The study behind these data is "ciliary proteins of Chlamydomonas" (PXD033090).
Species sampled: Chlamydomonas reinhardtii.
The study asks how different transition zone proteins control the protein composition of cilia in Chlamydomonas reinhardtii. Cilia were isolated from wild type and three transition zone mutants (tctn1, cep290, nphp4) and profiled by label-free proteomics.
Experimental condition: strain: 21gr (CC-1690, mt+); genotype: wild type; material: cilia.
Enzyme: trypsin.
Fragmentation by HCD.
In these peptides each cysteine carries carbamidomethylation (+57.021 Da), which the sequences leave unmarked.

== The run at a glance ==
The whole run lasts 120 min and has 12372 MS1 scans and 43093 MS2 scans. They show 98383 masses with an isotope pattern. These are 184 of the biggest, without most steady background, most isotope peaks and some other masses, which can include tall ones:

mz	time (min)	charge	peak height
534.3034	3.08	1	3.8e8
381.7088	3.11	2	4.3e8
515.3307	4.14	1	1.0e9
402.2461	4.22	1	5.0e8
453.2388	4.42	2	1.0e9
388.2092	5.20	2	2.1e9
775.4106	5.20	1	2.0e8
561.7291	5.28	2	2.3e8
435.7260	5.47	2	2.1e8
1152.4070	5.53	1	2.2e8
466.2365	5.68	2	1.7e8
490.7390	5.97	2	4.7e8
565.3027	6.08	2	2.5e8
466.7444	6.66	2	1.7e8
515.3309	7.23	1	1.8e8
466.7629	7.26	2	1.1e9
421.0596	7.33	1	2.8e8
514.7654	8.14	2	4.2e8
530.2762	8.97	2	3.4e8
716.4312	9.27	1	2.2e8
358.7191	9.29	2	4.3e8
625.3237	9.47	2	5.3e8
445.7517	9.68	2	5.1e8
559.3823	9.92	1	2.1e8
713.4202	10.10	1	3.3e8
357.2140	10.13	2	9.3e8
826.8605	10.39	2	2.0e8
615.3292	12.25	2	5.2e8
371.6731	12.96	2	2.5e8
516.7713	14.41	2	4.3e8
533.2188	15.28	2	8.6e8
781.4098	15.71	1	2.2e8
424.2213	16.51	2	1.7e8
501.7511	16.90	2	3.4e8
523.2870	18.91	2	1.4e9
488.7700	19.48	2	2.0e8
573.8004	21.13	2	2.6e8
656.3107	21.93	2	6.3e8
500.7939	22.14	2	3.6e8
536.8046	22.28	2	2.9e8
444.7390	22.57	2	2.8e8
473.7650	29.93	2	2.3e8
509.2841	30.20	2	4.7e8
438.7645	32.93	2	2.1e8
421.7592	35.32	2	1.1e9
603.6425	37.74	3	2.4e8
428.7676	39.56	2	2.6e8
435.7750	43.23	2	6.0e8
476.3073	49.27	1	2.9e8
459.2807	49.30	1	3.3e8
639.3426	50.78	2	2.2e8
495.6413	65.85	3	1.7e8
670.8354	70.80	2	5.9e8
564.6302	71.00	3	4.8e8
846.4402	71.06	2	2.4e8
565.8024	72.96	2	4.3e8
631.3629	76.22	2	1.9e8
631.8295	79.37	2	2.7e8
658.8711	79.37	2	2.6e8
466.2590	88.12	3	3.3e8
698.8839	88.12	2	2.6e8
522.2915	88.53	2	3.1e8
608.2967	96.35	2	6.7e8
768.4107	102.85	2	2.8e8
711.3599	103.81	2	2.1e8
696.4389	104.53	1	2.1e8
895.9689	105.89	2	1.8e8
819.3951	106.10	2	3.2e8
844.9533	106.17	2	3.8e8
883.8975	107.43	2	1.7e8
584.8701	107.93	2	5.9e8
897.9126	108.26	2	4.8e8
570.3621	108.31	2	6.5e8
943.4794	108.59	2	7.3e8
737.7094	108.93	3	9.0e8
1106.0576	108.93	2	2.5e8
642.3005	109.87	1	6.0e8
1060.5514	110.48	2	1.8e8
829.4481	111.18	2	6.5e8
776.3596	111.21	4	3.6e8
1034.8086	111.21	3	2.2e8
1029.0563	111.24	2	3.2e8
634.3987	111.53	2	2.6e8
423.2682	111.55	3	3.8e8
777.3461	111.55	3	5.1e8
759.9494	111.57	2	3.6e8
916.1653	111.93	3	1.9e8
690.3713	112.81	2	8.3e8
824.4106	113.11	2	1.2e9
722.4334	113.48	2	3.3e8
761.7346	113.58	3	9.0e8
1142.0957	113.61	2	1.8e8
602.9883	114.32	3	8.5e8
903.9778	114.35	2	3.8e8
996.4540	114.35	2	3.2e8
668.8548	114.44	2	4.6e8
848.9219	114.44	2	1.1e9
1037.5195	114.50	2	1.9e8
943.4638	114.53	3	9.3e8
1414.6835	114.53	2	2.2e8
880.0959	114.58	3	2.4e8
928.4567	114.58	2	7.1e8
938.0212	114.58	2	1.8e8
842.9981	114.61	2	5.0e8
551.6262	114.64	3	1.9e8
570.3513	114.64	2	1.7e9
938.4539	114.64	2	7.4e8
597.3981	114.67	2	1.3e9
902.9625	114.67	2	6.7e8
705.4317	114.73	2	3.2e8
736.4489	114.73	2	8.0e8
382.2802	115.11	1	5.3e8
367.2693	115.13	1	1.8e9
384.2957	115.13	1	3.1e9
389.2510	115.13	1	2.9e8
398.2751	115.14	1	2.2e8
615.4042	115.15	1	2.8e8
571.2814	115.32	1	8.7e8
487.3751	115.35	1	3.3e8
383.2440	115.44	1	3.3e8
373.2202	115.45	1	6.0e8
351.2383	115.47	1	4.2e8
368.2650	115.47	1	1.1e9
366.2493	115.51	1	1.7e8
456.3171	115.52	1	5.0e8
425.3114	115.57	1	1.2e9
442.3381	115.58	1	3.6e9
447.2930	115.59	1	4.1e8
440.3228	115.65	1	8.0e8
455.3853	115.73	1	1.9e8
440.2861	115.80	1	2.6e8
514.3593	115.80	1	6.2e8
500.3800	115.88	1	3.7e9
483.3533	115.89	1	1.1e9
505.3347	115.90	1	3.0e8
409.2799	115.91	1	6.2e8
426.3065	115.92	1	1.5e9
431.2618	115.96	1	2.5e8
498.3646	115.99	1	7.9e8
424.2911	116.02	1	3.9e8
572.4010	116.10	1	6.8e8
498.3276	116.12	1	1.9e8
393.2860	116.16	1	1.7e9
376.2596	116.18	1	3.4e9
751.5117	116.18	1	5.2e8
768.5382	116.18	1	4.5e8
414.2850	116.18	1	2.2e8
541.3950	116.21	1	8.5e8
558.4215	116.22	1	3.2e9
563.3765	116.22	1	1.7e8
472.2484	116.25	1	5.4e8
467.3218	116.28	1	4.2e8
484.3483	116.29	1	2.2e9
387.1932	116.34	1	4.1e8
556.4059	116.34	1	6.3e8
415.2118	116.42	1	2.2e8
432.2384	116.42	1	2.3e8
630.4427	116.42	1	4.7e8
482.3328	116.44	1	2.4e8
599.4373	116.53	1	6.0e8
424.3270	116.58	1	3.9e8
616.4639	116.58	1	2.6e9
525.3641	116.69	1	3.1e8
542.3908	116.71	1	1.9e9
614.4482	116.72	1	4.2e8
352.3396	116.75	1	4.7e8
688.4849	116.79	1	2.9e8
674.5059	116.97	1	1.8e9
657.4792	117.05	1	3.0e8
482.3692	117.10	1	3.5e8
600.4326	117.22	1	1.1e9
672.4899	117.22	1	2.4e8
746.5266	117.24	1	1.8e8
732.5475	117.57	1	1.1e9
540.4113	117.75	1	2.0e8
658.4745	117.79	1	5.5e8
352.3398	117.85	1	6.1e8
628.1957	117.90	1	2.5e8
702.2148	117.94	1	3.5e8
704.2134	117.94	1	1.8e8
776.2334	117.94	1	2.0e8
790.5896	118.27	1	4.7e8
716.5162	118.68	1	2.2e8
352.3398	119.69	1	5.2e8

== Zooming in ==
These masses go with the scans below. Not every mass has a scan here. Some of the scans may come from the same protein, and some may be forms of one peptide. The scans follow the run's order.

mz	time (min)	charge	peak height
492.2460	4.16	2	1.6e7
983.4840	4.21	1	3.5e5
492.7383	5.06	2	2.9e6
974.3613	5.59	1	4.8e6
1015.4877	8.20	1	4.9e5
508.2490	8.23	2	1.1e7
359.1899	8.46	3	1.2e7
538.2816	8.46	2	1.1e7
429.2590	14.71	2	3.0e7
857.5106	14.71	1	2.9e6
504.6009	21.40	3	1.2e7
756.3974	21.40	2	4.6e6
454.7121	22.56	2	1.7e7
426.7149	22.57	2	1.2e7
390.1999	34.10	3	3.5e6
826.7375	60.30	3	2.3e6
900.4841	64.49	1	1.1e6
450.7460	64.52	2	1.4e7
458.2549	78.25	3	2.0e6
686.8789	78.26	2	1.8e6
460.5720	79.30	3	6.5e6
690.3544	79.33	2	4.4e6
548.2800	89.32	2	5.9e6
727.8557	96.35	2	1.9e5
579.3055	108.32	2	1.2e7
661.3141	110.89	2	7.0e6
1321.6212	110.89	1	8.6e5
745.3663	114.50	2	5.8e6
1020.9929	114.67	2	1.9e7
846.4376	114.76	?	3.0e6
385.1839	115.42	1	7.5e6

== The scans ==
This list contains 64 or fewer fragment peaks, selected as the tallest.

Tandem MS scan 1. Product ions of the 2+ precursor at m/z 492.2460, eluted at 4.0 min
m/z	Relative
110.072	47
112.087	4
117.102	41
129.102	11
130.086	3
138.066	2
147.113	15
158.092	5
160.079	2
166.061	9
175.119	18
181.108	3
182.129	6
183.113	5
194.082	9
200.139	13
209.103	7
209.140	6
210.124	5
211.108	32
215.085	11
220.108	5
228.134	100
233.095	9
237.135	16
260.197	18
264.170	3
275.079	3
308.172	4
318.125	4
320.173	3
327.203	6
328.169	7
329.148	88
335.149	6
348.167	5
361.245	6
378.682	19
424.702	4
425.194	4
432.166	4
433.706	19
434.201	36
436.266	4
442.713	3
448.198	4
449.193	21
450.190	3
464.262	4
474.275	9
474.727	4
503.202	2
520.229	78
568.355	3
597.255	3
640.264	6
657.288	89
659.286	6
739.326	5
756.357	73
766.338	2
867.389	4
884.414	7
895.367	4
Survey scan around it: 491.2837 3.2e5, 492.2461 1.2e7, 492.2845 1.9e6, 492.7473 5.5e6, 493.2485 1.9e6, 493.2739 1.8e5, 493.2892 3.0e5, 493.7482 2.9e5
Possible identities: {"VQVHANCR": "99%"}
Protein: Cilia- and flagella-associated protein 20 (CFAP20, A8IU92)
Peak assignments: imm. H at 110.072, imm. R-NH3 at 112.087, y1-NH3+ at 158.092, y1+ at 175.119, int HA-CO at 181.108, a2+ at 200.139, int HA at 209.103, int VH-CO at 209.140, b2-H2O+ at 210.124, b2-NH3+ at 211.108, b2+ at 228.134, int VH at 237.135, int NC at 275.079, int VHA at 308.172, y2-NH3+ at 318.125, b3+ at 327.203, y5++ at 329.148, y2+ at 335.149, y6++ at 378.682, y3-NH3+ at 432.166, y7-NH3++ at 434.201, a4+ at 436.266, y7++ at 442.713, y3+ at 449.193, b4+ at 464.262, y4-NH3+ at 503.202, y4+ at 520.229, y5-NH3+ at 640.264, y5+ at 657.288, y6-NH3+ at 739.326, y6+ at 756.357, y7-NH3+ at 867.389, y7+ at 884.414

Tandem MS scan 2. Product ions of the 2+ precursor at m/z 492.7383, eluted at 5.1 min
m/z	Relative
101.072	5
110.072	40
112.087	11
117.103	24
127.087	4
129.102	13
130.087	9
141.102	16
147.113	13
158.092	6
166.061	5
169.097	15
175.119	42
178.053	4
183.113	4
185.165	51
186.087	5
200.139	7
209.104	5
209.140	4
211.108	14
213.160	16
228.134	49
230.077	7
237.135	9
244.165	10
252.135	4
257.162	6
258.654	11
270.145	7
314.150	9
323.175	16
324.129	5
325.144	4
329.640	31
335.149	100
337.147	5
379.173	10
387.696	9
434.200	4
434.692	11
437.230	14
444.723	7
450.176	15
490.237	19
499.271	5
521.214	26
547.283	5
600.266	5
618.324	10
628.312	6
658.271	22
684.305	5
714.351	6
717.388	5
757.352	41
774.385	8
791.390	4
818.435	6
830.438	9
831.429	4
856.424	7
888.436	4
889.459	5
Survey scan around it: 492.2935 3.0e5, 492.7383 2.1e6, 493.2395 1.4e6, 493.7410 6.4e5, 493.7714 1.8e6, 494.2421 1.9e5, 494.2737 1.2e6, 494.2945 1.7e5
Against scan 1, this peptide measures about 0.98 Da heavier. Recurring here: scan 1's b2+, y1+ and y2+. Shifted by that mass, divided by the ion's charge: that scan's y3+ to 450.176, y4+ to 521.214, y5+ to 658.271, y5++ to 329.640, y6++ to 379.173.
Possible identities: {"VQVHAN(deam)CR": "99%"}
Protein: Cilia- and flagella-associated protein 20 (CFAP20, A8IU92)
Peak assignments: imm. Q at 101.072, imm. H at 110.072, imm. R-NH3 at 112.087, y1-NH3+ at 158.092, y1+ at 175.119, a2+ at 200.139, int HA at 209.104, int VH-CO at 209.140, b2-NH3+ at 211.108, b2+ at 228.134, int VH at 237.135, int HAN(deam) at 324.129, y5++ at 329.640, y2+ at 335.149, y6++ at 379.173, y7-NH3++ at 434.692, y3+ at 450.176, y4+ at 521.214, y5+ at 658.271

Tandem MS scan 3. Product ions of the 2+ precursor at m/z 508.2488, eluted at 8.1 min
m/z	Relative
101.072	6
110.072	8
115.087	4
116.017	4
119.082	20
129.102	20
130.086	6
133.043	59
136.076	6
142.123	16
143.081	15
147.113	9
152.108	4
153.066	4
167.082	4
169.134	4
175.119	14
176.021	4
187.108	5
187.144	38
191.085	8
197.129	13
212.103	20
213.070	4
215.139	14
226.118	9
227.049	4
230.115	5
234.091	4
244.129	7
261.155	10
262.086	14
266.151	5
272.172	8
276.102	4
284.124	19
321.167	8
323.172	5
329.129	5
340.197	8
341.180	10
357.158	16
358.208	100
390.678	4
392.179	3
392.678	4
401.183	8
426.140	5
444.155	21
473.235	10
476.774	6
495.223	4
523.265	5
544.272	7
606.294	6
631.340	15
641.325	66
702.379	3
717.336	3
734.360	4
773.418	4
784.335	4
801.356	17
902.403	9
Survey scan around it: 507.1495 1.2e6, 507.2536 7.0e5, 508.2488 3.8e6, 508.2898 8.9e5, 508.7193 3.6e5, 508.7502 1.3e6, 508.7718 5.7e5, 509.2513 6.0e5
Possible identities: {"ITCPADPNK": "99%"}
Protein: Cilia- and flagella-associated protein 20 (CFAP20, A8IU92)
Peak assignments: y1-H2O+ at 129.102, y1-NH3+ at 130.086, imm. C(cam) at 133.043, y1+ at 147.113, a2+ at 187.144, b2-H2O+ at 197.129, int PN at 212.103, b2+ at 215.139, int TC-CO at 234.091, y2-NH3+ at 244.129, y2+ at 261.155, int TC at 262.086, int PAD at 284.124, y6++ at 321.167, int CPA at 329.129, y3-H2O+ at 340.197, y3-NH3+ at 341.180, b3-H2O+ at 357.158, y3+ at 358.208, y7-H2O++ at 392.179, y7++ at 401.183, int CPAD at 444.155, y4+ at 473.235, int PADPN at 495.223, y5+ at 544.272, y6+ at 641.325, y7-NH3+ at 784.335, y7+ at 801.356, y8+ at 902.403

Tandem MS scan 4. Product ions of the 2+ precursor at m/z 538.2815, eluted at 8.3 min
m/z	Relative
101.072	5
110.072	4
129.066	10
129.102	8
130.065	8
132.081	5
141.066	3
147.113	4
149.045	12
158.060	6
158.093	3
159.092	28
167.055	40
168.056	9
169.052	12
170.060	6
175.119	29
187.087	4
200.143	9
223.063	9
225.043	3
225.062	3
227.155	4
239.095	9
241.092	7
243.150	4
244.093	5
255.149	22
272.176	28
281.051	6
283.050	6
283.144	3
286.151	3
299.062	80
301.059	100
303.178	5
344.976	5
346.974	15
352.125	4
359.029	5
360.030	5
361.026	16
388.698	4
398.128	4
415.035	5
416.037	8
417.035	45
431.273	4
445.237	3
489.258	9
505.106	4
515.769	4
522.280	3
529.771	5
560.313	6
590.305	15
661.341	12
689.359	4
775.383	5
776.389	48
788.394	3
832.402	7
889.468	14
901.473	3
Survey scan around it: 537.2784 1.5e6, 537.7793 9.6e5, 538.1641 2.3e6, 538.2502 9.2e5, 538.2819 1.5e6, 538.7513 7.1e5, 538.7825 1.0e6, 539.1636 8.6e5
Possible identities: {"WLSEEQKR": "99%"}
Protein: Uncharacterized protein (CHLRE_12g495550v5, A8JDM3)
Peak assignments: imm. Q at 101.072, y1-NH3+ at 158.093, imm. W at 159.092, y1+ at 175.119, a2+ at 272.176, y6++ at 388.698, y3+ at 431.273, y7++ at 445.237, precursor-NH3++ at 529.771, y4+ at 560.313, y5+ at 689.359, y6+ at 776.389, y7+ at 889.468

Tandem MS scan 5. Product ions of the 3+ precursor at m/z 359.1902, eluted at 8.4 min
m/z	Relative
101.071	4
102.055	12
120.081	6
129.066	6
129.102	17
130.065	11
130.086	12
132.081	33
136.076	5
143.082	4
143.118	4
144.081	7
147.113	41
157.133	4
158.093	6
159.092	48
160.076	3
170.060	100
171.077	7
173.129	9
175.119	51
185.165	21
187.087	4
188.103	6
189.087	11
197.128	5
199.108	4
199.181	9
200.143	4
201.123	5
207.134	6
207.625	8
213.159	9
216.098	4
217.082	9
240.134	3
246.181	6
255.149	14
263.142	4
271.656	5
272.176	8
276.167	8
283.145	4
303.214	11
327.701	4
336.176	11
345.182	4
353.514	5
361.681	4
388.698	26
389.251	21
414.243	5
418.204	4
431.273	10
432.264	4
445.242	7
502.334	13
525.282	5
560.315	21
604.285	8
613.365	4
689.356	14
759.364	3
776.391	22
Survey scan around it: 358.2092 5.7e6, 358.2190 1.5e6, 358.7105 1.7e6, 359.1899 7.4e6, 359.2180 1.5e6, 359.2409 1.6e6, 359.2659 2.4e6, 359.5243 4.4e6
Same neutral mass as scan 4, at another charge and at about the same time. The peaks in common include scan 4's y1+, y3+, y4+, y5+, y6+, y6++ and y7++.
Possible identities: {"WLSEEQKR": "99%"}
Protein: Uncharacterized protein (CHLRE_12g495550v5, A8JDM3)
Peak assignments: imm. Q at 101.071, imm. E at 102.055, y1-NH3+ at 158.093, imm. W at 159.092, y1+ at 175.119, y3-NH3++ at 207.625, y4-H2O++ at 271.656, a2+ at 272.176, y2+ at 303.214, y5-H2O++ at 336.176, y5++ at 345.182, precursor-NH3+++ at 353.514, y6++ at 388.698, y3-NH3+ at 414.243, y3+ at 431.273, y7++ at 445.242, y4+ at 560.315, y5+ at 689.356, y6-NH3+ at 759.364, y6+ at 776.391

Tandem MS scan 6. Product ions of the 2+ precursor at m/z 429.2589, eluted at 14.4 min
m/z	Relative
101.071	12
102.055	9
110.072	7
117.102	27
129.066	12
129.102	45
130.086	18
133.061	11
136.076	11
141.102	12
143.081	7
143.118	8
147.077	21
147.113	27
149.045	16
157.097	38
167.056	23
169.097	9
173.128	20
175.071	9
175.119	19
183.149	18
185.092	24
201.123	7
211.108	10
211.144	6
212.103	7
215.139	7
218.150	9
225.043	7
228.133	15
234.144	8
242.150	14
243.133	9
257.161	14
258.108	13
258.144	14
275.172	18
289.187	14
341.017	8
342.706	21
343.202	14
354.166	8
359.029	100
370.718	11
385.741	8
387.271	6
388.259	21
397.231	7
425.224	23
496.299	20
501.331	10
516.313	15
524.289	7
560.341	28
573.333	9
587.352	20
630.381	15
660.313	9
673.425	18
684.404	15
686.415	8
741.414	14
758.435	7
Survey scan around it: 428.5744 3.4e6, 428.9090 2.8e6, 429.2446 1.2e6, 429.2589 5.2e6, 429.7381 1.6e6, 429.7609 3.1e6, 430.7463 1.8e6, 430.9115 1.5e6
Possible identities: {"VQELLQK": "99%"}
Protein: Uncharacterized protein (CHLRE_12g495550v5, A8JDM3)
Peak assignments: imm. Q at 101.071, imm. E at 102.055, y1-H2O+ at 129.102, y1-NH3+ at 130.086, y1+ at 147.113, b2-NH3+ at 211.108, b2+ at 228.133, y2-H2O+ at 257.161, y2-NH3+ at 258.144, y2+ at 275.172, y6-H2O++ at 370.718, y3+ at 388.259, y4+ at 501.331, y5+ at 630.381, y6-NH3+ at 741.414, y6+ at 758.435
Likely also present: SSPAEIVR [z=2] - b2+ at 175.071, y1+ at 175.119, y3+ at 387.271, y4+ at 516.313, y5+ at 587.352, y6+ at 684.404

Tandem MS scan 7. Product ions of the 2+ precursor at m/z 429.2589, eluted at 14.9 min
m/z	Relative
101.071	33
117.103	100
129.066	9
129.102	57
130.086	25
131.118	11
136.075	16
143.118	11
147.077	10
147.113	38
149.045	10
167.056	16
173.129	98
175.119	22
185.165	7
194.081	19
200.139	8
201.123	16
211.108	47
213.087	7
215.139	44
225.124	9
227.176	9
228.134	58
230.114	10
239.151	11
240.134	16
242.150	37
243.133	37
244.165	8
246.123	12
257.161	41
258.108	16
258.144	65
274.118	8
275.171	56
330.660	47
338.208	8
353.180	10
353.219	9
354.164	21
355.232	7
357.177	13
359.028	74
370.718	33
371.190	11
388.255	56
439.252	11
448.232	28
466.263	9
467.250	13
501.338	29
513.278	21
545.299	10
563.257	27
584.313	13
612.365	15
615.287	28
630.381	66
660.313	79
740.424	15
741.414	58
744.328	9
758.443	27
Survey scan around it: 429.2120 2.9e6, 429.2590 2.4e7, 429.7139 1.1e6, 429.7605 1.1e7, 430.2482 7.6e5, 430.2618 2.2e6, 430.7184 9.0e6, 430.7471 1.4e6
Same precursor as scan 6. Shared peaks include that scan's b2+, y1+, y2+, y3+, y4+, y5+ and y6+.
Possible identities: {"VQELLQK": "99%"}
Protein: Uncharacterized protein (CHLRE_12g495550v5, A8JDM3)
Peak assignments: imm. Q at 101.071, y1-H2O+ at 129.102, y1-NH3+ at 130.086, y1+ at 147.113, a2+ at 200.139, b2-NH3+ at 211.108, b2+ at 228.134, y2-H2O+ at 257.161, y2-NH3+ at 258.144, y2+ at 275.171, int QEL-H2O at 353.180, int LLQ at 355.232, b3+ at 357.177, y6-H2O++ at 370.718, int QEL at 371.190, y3+ at 388.255, y4+ at 501.338, y5+ at 630.381, y6-H2O+ at 740.424, y6-NH3+ at 741.414, y6+ at 758.443

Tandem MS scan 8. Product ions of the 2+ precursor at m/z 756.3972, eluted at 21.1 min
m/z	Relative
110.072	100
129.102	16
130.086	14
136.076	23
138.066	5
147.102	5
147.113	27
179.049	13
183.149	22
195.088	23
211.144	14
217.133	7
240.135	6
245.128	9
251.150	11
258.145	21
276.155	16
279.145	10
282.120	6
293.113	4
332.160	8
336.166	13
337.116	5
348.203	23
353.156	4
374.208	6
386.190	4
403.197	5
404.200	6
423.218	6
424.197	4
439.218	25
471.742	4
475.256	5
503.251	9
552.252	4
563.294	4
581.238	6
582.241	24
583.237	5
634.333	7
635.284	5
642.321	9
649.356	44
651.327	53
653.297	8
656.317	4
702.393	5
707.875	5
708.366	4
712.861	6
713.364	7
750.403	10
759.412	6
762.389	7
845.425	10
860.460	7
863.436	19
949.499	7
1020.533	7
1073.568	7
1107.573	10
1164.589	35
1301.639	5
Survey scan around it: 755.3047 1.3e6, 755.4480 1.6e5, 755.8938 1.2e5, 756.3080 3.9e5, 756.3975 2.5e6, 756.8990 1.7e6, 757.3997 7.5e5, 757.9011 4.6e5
Possible identities: {"PLHGSAAQTPLYEK": "99%"}
Protein: Uncharacterized protein (CHLRE_12g495550v5, A8JDM3)
Peak assignments: imm. H at 110.072, y1-H2O+ at 129.102, y1-NH3+ at 130.086, imm. Y at 136.076, y1+ at 147.113, a2+ at 183.149, int HG at 195.088, b2+ at 211.144, int LH at 251.150, y2-H2O+ at 258.145, y2+ at 276.155, int HGS at 282.120, int YE at 293.113, b3+ at 348.203, int HGSA at 353.156, int PLY at 374.208, b9-H2O++ at 423.218, y3+ at 439.218, b10-H2O++ at 471.742, y8++ at 475.256, int PLYE at 503.251, b6+ at 563.294, b7+ at 634.333, y12-H2O++ at 642.321, y5+ at 649.356, y12++ at 651.327, y13++ at 707.875, y6+ at 750.403, b8+ at 762.389, b9-H2O+ at 845.425, b9+ at 863.436, y8+ at 949.499, y9+ at 1020.533, b11+ at 1073.568, y10+ at 1107.573, y11+ at 1164.589, y12+ at 1301.639

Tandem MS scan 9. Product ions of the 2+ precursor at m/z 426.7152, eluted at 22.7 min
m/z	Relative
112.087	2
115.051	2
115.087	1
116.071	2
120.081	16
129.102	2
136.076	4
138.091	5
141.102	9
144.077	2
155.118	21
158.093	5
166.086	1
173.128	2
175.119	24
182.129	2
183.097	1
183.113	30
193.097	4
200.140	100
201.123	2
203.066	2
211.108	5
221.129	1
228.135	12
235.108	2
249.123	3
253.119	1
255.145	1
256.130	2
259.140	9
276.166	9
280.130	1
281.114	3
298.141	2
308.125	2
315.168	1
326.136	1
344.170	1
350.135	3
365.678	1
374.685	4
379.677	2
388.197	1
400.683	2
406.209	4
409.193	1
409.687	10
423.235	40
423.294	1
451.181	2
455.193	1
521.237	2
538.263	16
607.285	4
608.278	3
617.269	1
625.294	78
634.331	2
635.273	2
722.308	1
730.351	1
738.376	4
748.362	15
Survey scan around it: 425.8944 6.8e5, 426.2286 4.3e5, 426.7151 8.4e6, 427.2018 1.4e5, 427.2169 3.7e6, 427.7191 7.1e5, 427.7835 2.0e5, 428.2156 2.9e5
Possible identities: {"NLSDFTR": "99%"}
Protein: Cilia- and flagella-associated protein 20 (CFAP20, A8IU92)
Peak assignments: imm. R-NH3 at 112.087, imm. F at 120.081, y1-NH3+ at 158.093, int LS-CO at 173.128, y1+ at 175.119, int LS-H2O at 183.113, a2+ at 200.140, int LS at 201.123, int SD at 203.066, b2-NH3+ at 211.108, int FT-CO at 221.129, b2+ at 228.135, int FT at 249.123, y2-NH3+ at 259.140, y2+ at 276.166, b3-NH3+ at 298.141, b3+ at 315.168, int SDF at 350.135, y3-NH3+ at 406.209, y3+ at 423.235, int SDFT at 451.181, y4-NH3+ at 521.237, y4+ at 538.263, y5-H2O+ at 607.285, y5+ at 625.294, y6+ at 738.376

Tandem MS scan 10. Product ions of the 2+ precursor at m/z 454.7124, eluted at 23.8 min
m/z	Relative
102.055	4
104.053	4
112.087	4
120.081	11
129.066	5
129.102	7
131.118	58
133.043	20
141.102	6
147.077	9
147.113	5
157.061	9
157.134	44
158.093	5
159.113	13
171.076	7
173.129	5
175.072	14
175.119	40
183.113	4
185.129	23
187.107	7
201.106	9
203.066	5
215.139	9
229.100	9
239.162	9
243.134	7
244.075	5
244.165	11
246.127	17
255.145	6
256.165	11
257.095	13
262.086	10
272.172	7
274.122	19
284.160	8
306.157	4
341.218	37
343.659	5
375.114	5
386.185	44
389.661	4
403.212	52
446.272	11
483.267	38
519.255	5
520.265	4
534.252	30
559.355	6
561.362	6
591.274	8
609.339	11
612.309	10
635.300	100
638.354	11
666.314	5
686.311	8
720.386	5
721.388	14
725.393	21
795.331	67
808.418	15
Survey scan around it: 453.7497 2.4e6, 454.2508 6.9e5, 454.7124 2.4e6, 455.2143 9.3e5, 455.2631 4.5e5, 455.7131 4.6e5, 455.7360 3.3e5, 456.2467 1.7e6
Possible identities: {"ICTMPMR": "99%"}
Protein: Cilia- and flagella-associated protein 20 (CFAP20, A8IU92)
Peak assignments: imm. M at 104.053, imm. R-NH3 at 112.087, imm. C(cam) at 133.043, y1-NH3+ at 158.093, y1+ at 175.119, a2+ at 246.127, b2+ at 274.122, y2+ at 306.157, y3-NH3+ at 386.185, y3+ at 403.212, y4+ at 534.252, y5+ at 635.300, y6+ at 795.331

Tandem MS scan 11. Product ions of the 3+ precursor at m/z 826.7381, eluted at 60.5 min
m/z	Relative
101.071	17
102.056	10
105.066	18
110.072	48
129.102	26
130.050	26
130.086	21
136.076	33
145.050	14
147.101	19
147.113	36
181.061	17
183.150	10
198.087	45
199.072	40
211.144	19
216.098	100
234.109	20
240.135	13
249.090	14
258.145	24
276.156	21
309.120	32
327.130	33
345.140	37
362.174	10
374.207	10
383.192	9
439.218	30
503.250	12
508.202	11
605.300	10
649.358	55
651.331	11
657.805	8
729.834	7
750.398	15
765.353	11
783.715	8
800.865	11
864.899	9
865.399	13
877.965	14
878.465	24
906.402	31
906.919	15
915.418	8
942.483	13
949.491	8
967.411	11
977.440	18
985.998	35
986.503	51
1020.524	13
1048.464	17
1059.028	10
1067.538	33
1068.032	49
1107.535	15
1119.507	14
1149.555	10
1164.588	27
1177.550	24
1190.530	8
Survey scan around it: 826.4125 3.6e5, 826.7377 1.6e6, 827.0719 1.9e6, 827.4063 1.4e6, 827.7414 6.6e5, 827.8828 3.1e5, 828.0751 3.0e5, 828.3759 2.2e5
Relative to scan 8, the neutral mass is about 966.41 Da heavier. The peaks in common include that scan's y2+, y3+, y5+, y6+, y8+, y9+, y11+ and y12++. Moved by the same mass: that scan's b2+ to 1177.550 (b10+ here).
Possible identities: {"(ac)-SSQYSESRPLHGSAAQTPLYEK": "99%"}
Protein: Uncharacterized protein (CHLRE_12g495550v5, A8JDM3)
Peak assignments: imm. Q at 101.071, a1+ at 102.056, imm. H at 110.072, y1-H2O+ at 129.102, b1+ at 130.050, y1-NH3+ at 130.086, imm. Y at 136.076, y1+ at 147.113, int PL-CO at 183.150, int SQ-H2O at 198.087, b2-H2O+ at 199.072, int PL at 211.144, int SQ at 216.098, y2-H2O+ at 258.145, y2+ at 276.156, b3-H2O+ at 327.130, b3+ at 345.140, int PLY at 374.207, y3+ at 439.218, int PLYE at 503.250, b4+ at 508.202, y5+ at 649.358, y12++ at 651.331, b11++ at 657.805, b13++ at 729.834, y6+ at 750.398, b14++ at 765.353, y21+++ at 783.715, b15++ at 800.865, b16++ at 864.899, b16++ M+1 at 865.399, y16++ at 877.965, y7+ at 878.465, b17-NH3++ at 906.919, b17++ at 915.418, y17++ at 942.483, y8+ at 949.491, b8+ at 967.411, y18++ at 985.998, y18++ M+1 at 986.503, y9+ at 1020.524, y19-NH3++ at 1059.028, y19++ at 1067.538, y19++ M+1 at 1068.032, a10+ at 1149.555, y11+ at 1164.588, b10+ at 1177.550

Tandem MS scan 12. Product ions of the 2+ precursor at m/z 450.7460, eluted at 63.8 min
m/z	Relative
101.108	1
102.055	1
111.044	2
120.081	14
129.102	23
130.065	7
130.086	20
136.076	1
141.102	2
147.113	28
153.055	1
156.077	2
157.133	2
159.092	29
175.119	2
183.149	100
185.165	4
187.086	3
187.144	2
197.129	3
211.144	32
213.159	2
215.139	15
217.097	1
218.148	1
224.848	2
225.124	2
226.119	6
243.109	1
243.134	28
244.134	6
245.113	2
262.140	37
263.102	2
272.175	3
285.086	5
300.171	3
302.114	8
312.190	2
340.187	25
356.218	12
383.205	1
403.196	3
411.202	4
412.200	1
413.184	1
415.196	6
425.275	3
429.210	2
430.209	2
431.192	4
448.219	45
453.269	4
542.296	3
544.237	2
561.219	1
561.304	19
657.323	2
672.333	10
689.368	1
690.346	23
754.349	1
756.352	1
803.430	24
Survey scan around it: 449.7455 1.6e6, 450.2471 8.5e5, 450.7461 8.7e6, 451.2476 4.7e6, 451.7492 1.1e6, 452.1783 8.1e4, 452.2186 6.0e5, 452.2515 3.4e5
Possible identities: {"PLEIWDK": "99%"}
Protein: Cilia- and flagella-associated protein 20 (CFAP20, A8IU92)
Peak assignments: imm. K at 101.108, imm. E at 102.055, y1-H2O+ at 129.102, y1-NH3+ at 130.086, y1+ at 147.113, imm. W at 159.092, a2+ at 183.149, b2+ at 211.144, int LE-CO at 215.139, int LE-H2O at 225.124, int LE at 243.134, y2-NH3+ at 245.113, y2+ at 262.140, int IW-CO at 272.175, int IW at 300.171, int WD at 302.114, a3+ at 312.190, b3+ at 340.187, int LEI at 356.218, int EIW-H2O at 411.202, int IWD at 415.196, a4+ at 425.275, int EIW at 429.210, y3-H2O+ at 430.209, y3-NH3+ at 431.192, y3+ at 448.219, b4+ at 453.269, int LEIW at 542.296, int EIWD at 544.237, y4+ at 561.304, y5-H2O+ at 672.333, y5+ at 690.346, y6+ at 803.430

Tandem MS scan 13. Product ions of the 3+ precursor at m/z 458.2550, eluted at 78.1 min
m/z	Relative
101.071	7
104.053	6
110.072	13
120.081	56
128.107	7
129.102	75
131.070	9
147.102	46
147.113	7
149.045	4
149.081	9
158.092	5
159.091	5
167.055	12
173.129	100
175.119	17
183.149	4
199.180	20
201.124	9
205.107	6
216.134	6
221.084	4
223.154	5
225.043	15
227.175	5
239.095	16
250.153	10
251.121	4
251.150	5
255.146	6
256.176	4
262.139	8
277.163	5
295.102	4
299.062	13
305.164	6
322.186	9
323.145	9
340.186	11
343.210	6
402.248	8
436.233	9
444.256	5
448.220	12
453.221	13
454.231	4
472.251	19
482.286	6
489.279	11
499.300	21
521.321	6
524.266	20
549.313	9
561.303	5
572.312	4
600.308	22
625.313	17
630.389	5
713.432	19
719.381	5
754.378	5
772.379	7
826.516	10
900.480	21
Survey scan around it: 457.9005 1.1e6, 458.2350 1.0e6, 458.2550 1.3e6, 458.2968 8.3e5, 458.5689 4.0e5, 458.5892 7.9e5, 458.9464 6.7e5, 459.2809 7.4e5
Relative to scan 12, this peptide measures about 472.27 Da heavier. The peaks in common include scan 12's y1+, y2+, y3+ and y4+.
Possible identities: {"SIGSKPLEIWDK": "85%", "another sequence or form": "15%"}
Protein: Cilia- and flagella-associated protein 20 (CFAP20, A8IU92)
Peak assignments: y1-H2O+ at 129.102, y1+ at 147.113, imm. W at 159.091, a2+ at 173.129, b2+ at 201.124, y2+ at 262.139, int PLE at 340.186, y3+ at 448.220, y4+ at 561.303, int PLEIWD at 754.378, y7+ at 900.480

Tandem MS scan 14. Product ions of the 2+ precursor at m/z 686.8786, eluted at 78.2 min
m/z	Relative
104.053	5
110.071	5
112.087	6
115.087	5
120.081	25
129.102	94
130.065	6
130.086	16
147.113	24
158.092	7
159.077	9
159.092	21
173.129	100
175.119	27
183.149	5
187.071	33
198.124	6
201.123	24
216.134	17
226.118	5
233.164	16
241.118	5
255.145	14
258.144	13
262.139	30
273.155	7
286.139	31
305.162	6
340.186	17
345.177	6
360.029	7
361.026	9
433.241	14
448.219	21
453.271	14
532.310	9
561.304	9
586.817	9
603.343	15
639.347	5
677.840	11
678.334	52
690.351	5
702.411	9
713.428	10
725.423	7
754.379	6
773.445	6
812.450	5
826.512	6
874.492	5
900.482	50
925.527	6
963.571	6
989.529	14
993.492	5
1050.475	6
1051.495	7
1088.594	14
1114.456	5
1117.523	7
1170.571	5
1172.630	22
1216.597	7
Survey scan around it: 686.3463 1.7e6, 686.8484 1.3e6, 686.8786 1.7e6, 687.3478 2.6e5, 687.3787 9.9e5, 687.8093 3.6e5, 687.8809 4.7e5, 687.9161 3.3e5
The same neutral mass as scan 13, at another charge and at about the same time. The peaks in common include that scan's b2+, y1+, y2+, y3+, y4+ and y7+.
Possible identities: {"SIGSKPLEIWDK": "99%"}
Protein: Cilia- and flagella-associated protein 20 (CFAP20, A8IU92)
Peak assignments: y1-H2O+ at 129.102, y1-NH3+ at 130.086, y1+ at 147.113, imm. W at 159.092, a2+ at 173.129, b2+ at 201.123, int GSK-H2O at 255.145, b3+ at 258.144, y2+ at 262.139, int GSK at 273.155, int PLE at 340.186, b4+ at 345.177, y3+ at 448.219, int PLEI at 453.271, y4+ at 561.304, y10++ at 586.817, int PLEIW at 639.347, y5+ at 690.351, int PLEIWD at 754.379, b8+ at 812.450, y7+ at 900.482, b9+ at 925.527, y10+ at 1172.630

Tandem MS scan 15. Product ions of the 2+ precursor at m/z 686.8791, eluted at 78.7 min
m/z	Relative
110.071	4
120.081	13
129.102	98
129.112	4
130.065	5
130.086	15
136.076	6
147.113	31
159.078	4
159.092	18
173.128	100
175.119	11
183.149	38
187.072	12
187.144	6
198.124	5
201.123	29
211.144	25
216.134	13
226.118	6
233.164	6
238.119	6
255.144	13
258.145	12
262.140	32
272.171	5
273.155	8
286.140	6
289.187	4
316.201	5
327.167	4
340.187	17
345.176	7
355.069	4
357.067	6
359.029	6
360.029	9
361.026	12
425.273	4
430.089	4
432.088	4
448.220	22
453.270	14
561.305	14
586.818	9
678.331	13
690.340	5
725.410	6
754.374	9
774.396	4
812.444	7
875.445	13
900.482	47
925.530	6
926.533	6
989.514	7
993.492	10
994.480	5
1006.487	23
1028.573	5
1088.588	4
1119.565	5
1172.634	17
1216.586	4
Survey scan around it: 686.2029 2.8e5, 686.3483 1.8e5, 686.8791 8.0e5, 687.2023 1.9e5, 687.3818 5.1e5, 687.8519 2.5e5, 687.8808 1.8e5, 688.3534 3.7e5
The same neutral mass as scan 13, in a different charge state. Recurring here: that scan's b2+, y1+, y2+, y3+, y4+ and y7+.
Possible identities: {"SIGSKPLEIWDK": "99%"}
Protein: Cilia- and flagella-associated protein 20 (CFAP20, A8IU92)
Peak assignments: y1-H2O+ at 129.102, y1-NH3+ at 130.086, y1+ at 147.113, imm. W at 159.092, a2+ at 173.128, int PL-CO at 183.149, int SK-H2O at 198.124, b2+ at 201.123, int PL at 211.144, int SK at 216.134, int GSK-H2O at 255.144, b3+ at 258.145, y2+ at 262.140, int GSK at 273.155, b4-H2O+ at 327.167, int PLE at 340.187, b4+ at 345.176, y3+ at 448.220, int PLEI at 453.270, y4+ at 561.305, y10++ at 586.818, y5+ at 690.340, int PLEIWD at 754.374, b8+ at 812.444, y7+ at 900.482, b9+ at 925.530, b9+ M+1 at 926.533, y8+ at 1028.573, y10+ at 1172.634

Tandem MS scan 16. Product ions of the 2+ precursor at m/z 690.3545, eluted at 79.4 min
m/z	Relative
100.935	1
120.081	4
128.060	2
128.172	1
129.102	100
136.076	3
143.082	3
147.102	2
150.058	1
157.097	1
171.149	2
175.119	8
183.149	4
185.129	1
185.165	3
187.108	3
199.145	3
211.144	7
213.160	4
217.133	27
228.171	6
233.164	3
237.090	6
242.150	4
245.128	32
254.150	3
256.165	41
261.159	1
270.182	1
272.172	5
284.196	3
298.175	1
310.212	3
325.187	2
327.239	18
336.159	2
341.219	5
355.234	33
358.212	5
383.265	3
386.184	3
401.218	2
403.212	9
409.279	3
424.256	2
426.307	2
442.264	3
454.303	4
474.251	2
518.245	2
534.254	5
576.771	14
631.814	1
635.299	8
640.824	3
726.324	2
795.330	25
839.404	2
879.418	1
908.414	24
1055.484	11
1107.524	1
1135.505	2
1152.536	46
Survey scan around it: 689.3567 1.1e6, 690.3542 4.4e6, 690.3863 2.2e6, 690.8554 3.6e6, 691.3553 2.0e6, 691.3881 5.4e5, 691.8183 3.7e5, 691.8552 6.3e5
Against scan 10, this peptide measures about 471.28 Da heavier. Shared peaks include that scan's y1+, y3+, y4+, y5+ and y6+.
Possible identities: {"VKPFICTMPMR": "99%"}
Protein: Cilia- and flagella-associated protein 20 (CFAP20, A8IU92)
Peak assignments: imm. F at 120.081, y1+ at 175.119, b2-NH3+ at 211.144, b2+ at 228.171, int PFI at 358.212, y3-NH3+ at 386.184, y3+ at 403.212, int PFIC at 518.245, y4+ at 534.254, y9++ at 576.771, y10-H2O++ at 631.814, y5+ at 635.299, y10++ at 640.824, y6+ at 795.330, y7+ at 908.414, y8+ at 1055.484, y9-NH3+ at 1135.505, y9+ at 1152.536

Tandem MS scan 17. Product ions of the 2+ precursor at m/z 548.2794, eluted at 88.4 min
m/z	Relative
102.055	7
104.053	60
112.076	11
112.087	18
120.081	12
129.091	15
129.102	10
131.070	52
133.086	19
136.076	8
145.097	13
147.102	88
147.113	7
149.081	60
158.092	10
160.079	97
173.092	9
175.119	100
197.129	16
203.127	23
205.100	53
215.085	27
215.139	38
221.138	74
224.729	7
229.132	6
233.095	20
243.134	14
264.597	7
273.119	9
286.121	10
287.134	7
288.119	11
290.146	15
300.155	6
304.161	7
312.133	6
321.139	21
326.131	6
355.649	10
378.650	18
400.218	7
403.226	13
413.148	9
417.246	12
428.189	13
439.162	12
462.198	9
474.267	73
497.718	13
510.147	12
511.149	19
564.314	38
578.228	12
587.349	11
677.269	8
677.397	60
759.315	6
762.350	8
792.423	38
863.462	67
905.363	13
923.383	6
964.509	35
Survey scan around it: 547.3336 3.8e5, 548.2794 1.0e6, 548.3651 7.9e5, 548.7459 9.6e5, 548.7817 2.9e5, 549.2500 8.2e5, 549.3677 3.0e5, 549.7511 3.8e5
Possible identities: {"MTADLFIER": "99%"}
Protein: Uncharacterized protein (CHLRE_12g495550v5, A8JDM3)
Peak assignments: imm. E at 102.055, imm. M at 104.053, imm. R-NH3 at 112.087, imm. F at 120.081, y1-NH3+ at 158.092, y1+ at 175.119, a2+ at 205.100, b2-H2O+ at 215.085, b2+ at 233.095, b3-H2O+ at 286.121, y2-NH3+ at 287.134, int TAD at 288.119, int ADL at 300.155, y2+ at 304.161, y3-NH3+ at 400.218, y3+ at 417.246, y4+ at 564.314, y5+ at 677.397, y6+ at 792.423, y7+ at 863.462, y8+ at 964.509

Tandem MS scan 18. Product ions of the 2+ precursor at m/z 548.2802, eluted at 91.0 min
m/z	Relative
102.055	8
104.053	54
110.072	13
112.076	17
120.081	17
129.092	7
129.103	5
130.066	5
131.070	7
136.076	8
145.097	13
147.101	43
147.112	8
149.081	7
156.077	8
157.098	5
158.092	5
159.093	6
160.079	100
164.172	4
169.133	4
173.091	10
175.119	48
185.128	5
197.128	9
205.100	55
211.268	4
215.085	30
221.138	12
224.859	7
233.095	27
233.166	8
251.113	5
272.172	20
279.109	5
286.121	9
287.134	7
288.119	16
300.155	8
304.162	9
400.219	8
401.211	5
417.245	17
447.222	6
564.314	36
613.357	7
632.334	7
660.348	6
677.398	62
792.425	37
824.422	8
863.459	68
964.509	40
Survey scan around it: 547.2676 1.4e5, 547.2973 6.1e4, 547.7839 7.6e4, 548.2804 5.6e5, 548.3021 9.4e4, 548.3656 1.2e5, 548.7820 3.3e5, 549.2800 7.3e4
Same precursor as scan 17, but 3 min later. The peaks in common include scan 17's y1+, y2+, y3+, y4+, y5+, y6+, y7+ and y8+.
Possible identities: {"MTADLFIER": "99%"}
Protein: Uncharacterized protein (CHLRE_12g495550v5, A8JDM3)
Peak assignments: imm. E at 102.055, imm. M at 104.053, imm. F at 120.081, int TA-CO at 145.097, y1-NH3+ at 158.092, int TA at 173.091, y1+ at 175.119, a2+ at 205.100, b2-H2O+ at 215.085, b2+ at 233.095, b3-H2O+ at 286.121, y2-NH3+ at 287.134, int TAD at 288.119, int ADL at 300.155, y2+ at 304.162, y3-NH3+ at 400.219, y3+ at 417.245, int ADLF at 447.222, y4+ at 564.314, y5+ at 677.398, y6+ at 792.425, y7+ at 863.459, y8+ at 964.509

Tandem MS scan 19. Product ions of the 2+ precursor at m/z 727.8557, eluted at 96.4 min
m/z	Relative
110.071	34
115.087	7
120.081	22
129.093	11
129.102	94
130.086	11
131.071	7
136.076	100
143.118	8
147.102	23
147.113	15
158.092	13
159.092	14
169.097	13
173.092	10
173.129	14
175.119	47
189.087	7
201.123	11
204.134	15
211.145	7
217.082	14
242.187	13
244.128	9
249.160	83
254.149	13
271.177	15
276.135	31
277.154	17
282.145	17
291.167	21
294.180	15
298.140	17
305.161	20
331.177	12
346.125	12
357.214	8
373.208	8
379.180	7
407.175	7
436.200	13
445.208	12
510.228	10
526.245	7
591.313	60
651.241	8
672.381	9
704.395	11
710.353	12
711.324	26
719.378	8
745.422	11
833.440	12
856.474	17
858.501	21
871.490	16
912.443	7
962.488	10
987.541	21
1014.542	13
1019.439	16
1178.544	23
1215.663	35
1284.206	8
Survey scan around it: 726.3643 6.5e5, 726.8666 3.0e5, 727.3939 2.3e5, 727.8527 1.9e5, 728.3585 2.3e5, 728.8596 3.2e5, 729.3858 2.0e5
Possible identities: {"LYSEEELPAEFK": "99%"}
Protein: Cilia- and flagella-associated protein 20 (CFAP20, A8IU92)
Peak assignments: imm. F at 120.081, y1-H2O+ at 129.102, y1-NH3+ at 130.086, imm. Y at 136.076, y1+ at 147.113, a2+ at 249.160, b2+ at 277.154, y2+ at 294.180, int PAE at 298.140, int SEE at 346.125, int PAEF at 445.208, y5+ at 591.313, y6+ at 704.395, y7+ at 833.440, y8+ at 962.488, y10+ at 1178.544

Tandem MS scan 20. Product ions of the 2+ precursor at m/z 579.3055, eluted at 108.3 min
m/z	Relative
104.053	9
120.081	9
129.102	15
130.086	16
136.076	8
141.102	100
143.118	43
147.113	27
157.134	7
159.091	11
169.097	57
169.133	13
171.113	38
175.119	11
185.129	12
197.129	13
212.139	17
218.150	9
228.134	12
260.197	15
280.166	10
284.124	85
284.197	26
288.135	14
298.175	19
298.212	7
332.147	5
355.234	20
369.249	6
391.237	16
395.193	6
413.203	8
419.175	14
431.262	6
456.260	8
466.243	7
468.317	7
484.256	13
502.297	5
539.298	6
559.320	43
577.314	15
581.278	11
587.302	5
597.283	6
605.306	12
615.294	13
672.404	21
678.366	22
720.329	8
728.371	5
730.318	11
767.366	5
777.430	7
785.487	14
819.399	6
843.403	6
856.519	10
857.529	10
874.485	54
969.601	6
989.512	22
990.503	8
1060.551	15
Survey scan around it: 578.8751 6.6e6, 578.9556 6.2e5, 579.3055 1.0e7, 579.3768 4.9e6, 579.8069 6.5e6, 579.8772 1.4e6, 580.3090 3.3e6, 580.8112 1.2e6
Possible identities: {"PADPVTWMIK": "99%"}
Protein: Uncharacterized protein (CHLRE_12g495550v5, A8JDM3)
Peak assignments: imm. M at 104.053, y1-H2O+ at 129.102, y1-NH3+ at 130.086, a2+ at 141.102, y1+ at 147.113, imm. W at 159.091, b2+ at 169.097, int PV-CO at 169.133, int PV at 197.129, y2+ at 260.197, int PVT-H2O at 280.166, b3+ at 284.124, int TW at 288.135, int PVT at 298.175, y3+ at 391.237, int DPVT at 413.203, int TWM at 419.175, int PVTW at 484.256, y4+ at 577.314, int PVTWM at 615.294, y5+ at 678.366, b7+ at 767.366, y6+ at 777.430, y7+ at 874.485, y8+ at 989.512, y9+ at 1060.551

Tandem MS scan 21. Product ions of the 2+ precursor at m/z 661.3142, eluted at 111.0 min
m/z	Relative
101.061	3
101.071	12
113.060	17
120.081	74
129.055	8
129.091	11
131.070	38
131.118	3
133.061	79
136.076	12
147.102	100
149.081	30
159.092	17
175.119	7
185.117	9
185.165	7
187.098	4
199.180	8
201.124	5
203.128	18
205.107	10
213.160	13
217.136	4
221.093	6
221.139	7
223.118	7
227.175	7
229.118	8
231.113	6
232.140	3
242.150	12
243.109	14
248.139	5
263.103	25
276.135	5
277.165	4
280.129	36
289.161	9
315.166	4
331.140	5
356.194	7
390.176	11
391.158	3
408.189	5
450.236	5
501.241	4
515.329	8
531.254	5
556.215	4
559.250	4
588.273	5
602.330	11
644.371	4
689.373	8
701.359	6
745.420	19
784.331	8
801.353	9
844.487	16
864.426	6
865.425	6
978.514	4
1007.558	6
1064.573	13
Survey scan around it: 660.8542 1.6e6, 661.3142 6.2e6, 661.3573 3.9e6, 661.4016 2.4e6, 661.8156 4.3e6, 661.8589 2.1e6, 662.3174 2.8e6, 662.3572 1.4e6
Possible identities: {"LDSGWNQIQFN": "99%"}
Protein: Cilia- and flagella-associated protein 20 (CFAP20, A8IU92)
Peak assignments: imm. Q at 101.071, imm. F at 120.081, y1+ at 133.061, imm. W at 159.092, a2+ at 201.124, b2+ at 229.118, y2-NH3+ at 263.103, y2+ at 280.129, int SGW at 331.140, int NQI at 356.194, y3-H2O+ at 390.176, y3-NH3+ at 391.158, y3+ at 408.189, a5+ at 531.254, b5+ at 559.250, b7-NH3+ at 784.331, b7+ at 801.353

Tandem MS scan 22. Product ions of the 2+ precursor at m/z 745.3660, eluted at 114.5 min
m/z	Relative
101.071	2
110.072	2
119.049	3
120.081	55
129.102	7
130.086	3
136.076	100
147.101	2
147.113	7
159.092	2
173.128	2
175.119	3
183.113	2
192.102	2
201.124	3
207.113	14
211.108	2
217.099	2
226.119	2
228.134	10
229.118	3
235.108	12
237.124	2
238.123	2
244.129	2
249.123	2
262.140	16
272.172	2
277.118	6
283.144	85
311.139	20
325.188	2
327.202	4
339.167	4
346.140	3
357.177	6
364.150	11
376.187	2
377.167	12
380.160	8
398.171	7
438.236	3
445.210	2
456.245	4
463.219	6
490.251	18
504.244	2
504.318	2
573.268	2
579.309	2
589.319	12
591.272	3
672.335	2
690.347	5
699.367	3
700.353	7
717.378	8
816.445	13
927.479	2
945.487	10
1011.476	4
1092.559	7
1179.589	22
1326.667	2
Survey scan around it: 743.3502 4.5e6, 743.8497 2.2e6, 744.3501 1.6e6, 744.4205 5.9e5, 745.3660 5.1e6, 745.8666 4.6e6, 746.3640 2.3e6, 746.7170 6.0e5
Possible identities: {"YFSFEVQVLDDK": "99%"}
Protein: Cilia- and flagella-associated protein 20 (CFAP20, A8IU92)
Peak assignments: imm. Q at 101.071, imm. F at 120.081, y1-H2O+ at 129.102, y1-NH3+ at 130.086, imm. Y at 136.076, y1+ at 147.113, int EV-CO at 201.124, int FS-CO at 207.113, int EV-H2O at 211.108, int FS-H2O at 217.099, int VQ at 228.134, int EV at 229.118, int FS at 235.108, y2-H2O+ at 244.129, int FE-CO at 249.123, y2+ at 262.140, int FE at 277.118, a2+ at 283.144, b2+ at 311.139, int VQV at 327.202, int EVQ-H2O at 339.167, int SFE-H2O at 346.140, int EVQ at 357.177, int SFE at 364.150, int FEV at 376.187, y3+ at 377.167, b3-H2O+ at 380.160, b3+ at 398.171, int EVQV at 456.245, int SFEV at 463.219, y4+ at 490.251, int FEVQ at 504.244, y5+ at 589.319, y6-H2O+ at 699.367, y6-NH3+ at 700.353, y6+ at 717.378, y7+ at 816.445, y8-H2O+ at 927.479, y8+ at 945.487, y9+ at 1092.559, y10+ at 1179.589, y11+ at 1326.667

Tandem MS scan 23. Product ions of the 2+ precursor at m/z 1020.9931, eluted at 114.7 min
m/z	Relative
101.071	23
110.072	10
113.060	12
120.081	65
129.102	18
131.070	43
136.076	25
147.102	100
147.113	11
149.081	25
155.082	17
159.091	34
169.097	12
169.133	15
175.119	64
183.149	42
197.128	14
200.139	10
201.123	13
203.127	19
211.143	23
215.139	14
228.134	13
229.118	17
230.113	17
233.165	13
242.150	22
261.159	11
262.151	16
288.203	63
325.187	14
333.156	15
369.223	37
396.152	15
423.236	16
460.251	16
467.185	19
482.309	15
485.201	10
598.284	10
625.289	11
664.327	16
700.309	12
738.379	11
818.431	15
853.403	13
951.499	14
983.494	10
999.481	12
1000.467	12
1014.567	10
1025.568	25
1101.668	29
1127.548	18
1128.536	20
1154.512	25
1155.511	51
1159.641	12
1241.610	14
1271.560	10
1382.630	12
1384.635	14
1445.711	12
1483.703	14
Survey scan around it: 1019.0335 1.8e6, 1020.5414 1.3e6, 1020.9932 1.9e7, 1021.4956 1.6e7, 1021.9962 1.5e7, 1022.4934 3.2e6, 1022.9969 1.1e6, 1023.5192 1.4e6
Compared with scan 21, this peptide measures about 719.36 Da heavier. The peaks in common include that scan's b2+. Shifted by that mass: that scan's y2+ to 999.481 (y8+ here), y3+ to 1127.548 (y9+ here).
Possible identities: {"LDSGWNQIQFNLSDFTR": "90%"}
Protein: Cilia- and flagella-associated protein 20 (CFAP20, A8IU92)
Peak assignments: imm. Q at 101.071, imm. F at 120.081, imm. W at 159.091, y1+ at 175.119, a2+ at 201.123, b2+ at 229.118, y3+ at 423.236, y5+ at 625.289, y6+ at 738.379, y8+ at 999.481, y9+ at 1127.548

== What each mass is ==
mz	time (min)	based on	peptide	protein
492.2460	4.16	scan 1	VQVHANCR	CFAP20
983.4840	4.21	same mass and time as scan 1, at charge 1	VQVHANCR	CFAP20
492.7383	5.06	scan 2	VQVHAN(deam)CR	CFAP20
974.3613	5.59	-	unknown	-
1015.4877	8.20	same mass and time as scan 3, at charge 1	ITCPADPNK	CFAP20
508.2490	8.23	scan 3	ITCPADPNK	CFAP20
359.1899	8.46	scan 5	WLSEEQKR	Uncharacterized protein (A8JDM3)
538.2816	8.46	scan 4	WLSEEQKR	Uncharacterized protein (A8JDM3)
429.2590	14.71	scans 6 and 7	VQELLQK	Uncharacterized protein (A8JDM3)
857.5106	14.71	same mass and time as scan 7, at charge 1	VQELLQK	Uncharacterized protein (A8JDM3)
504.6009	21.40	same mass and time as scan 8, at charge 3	PLHGSAAQTPLYEK	Uncharacterized protein (A8JDM3)
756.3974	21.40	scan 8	PLHGSAAQTPLYEK	Uncharacterized protein (A8JDM3)
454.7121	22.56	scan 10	ICTMPMR	CFAP20
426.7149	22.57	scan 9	NLSDFTR	CFAP20
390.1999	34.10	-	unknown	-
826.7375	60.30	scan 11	(ac)-SSQYSESRPLHGSAAQTPLYEK	Uncharacterized protein (A8JDM3)
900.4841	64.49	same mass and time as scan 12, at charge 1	PLEIWDK	CFAP20
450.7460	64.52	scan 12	PLEIWDK	CFAP20
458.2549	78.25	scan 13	SIGSKPLEIWDK	CFAP20
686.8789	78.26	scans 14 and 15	SIGSKPLEIWDK	CFAP20
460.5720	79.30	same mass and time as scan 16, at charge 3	VKPFICTMPMR	CFAP20
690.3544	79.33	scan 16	VKPFICTMPMR	CFAP20
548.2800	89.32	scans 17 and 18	MTADLFIER	Uncharacterized protein (A8JDM3)
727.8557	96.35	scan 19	LYSEEELPAEFK	CFAP20
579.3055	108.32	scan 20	PADPVTWMIK	Uncharacterized protein (A8JDM3)
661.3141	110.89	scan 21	LDSGWNQIQFN	CFAP20
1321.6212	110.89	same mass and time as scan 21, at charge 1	LDSGWNQIQFN	CFAP20
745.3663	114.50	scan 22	YFSFEVQVLDDK	CFAP20
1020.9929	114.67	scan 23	LDSGWNQIQFNLSDFTR	CFAP20
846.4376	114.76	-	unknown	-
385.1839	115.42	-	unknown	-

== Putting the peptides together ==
- Scans 1, 2, 3, 9, 10, 12, 13, 14, 15, 16, 19, 21, 22 and 23: 11 peptides of Cilia- and flagella-associated protein 20 (CFAP20, A8IU92). These scans cover residues 16-27, 59-67, 86-97, 114-141, 154-161 and 171-182 of its 190 residues.
- Scans 4, 5, 6, 7, 8, 11, 17, 18 and 20: 6 peptides of Uncharacterized protein (CHLRE_12g495550v5, A8JDM3). These scans cover residues 2-23 and 33-66 of its 70 residues.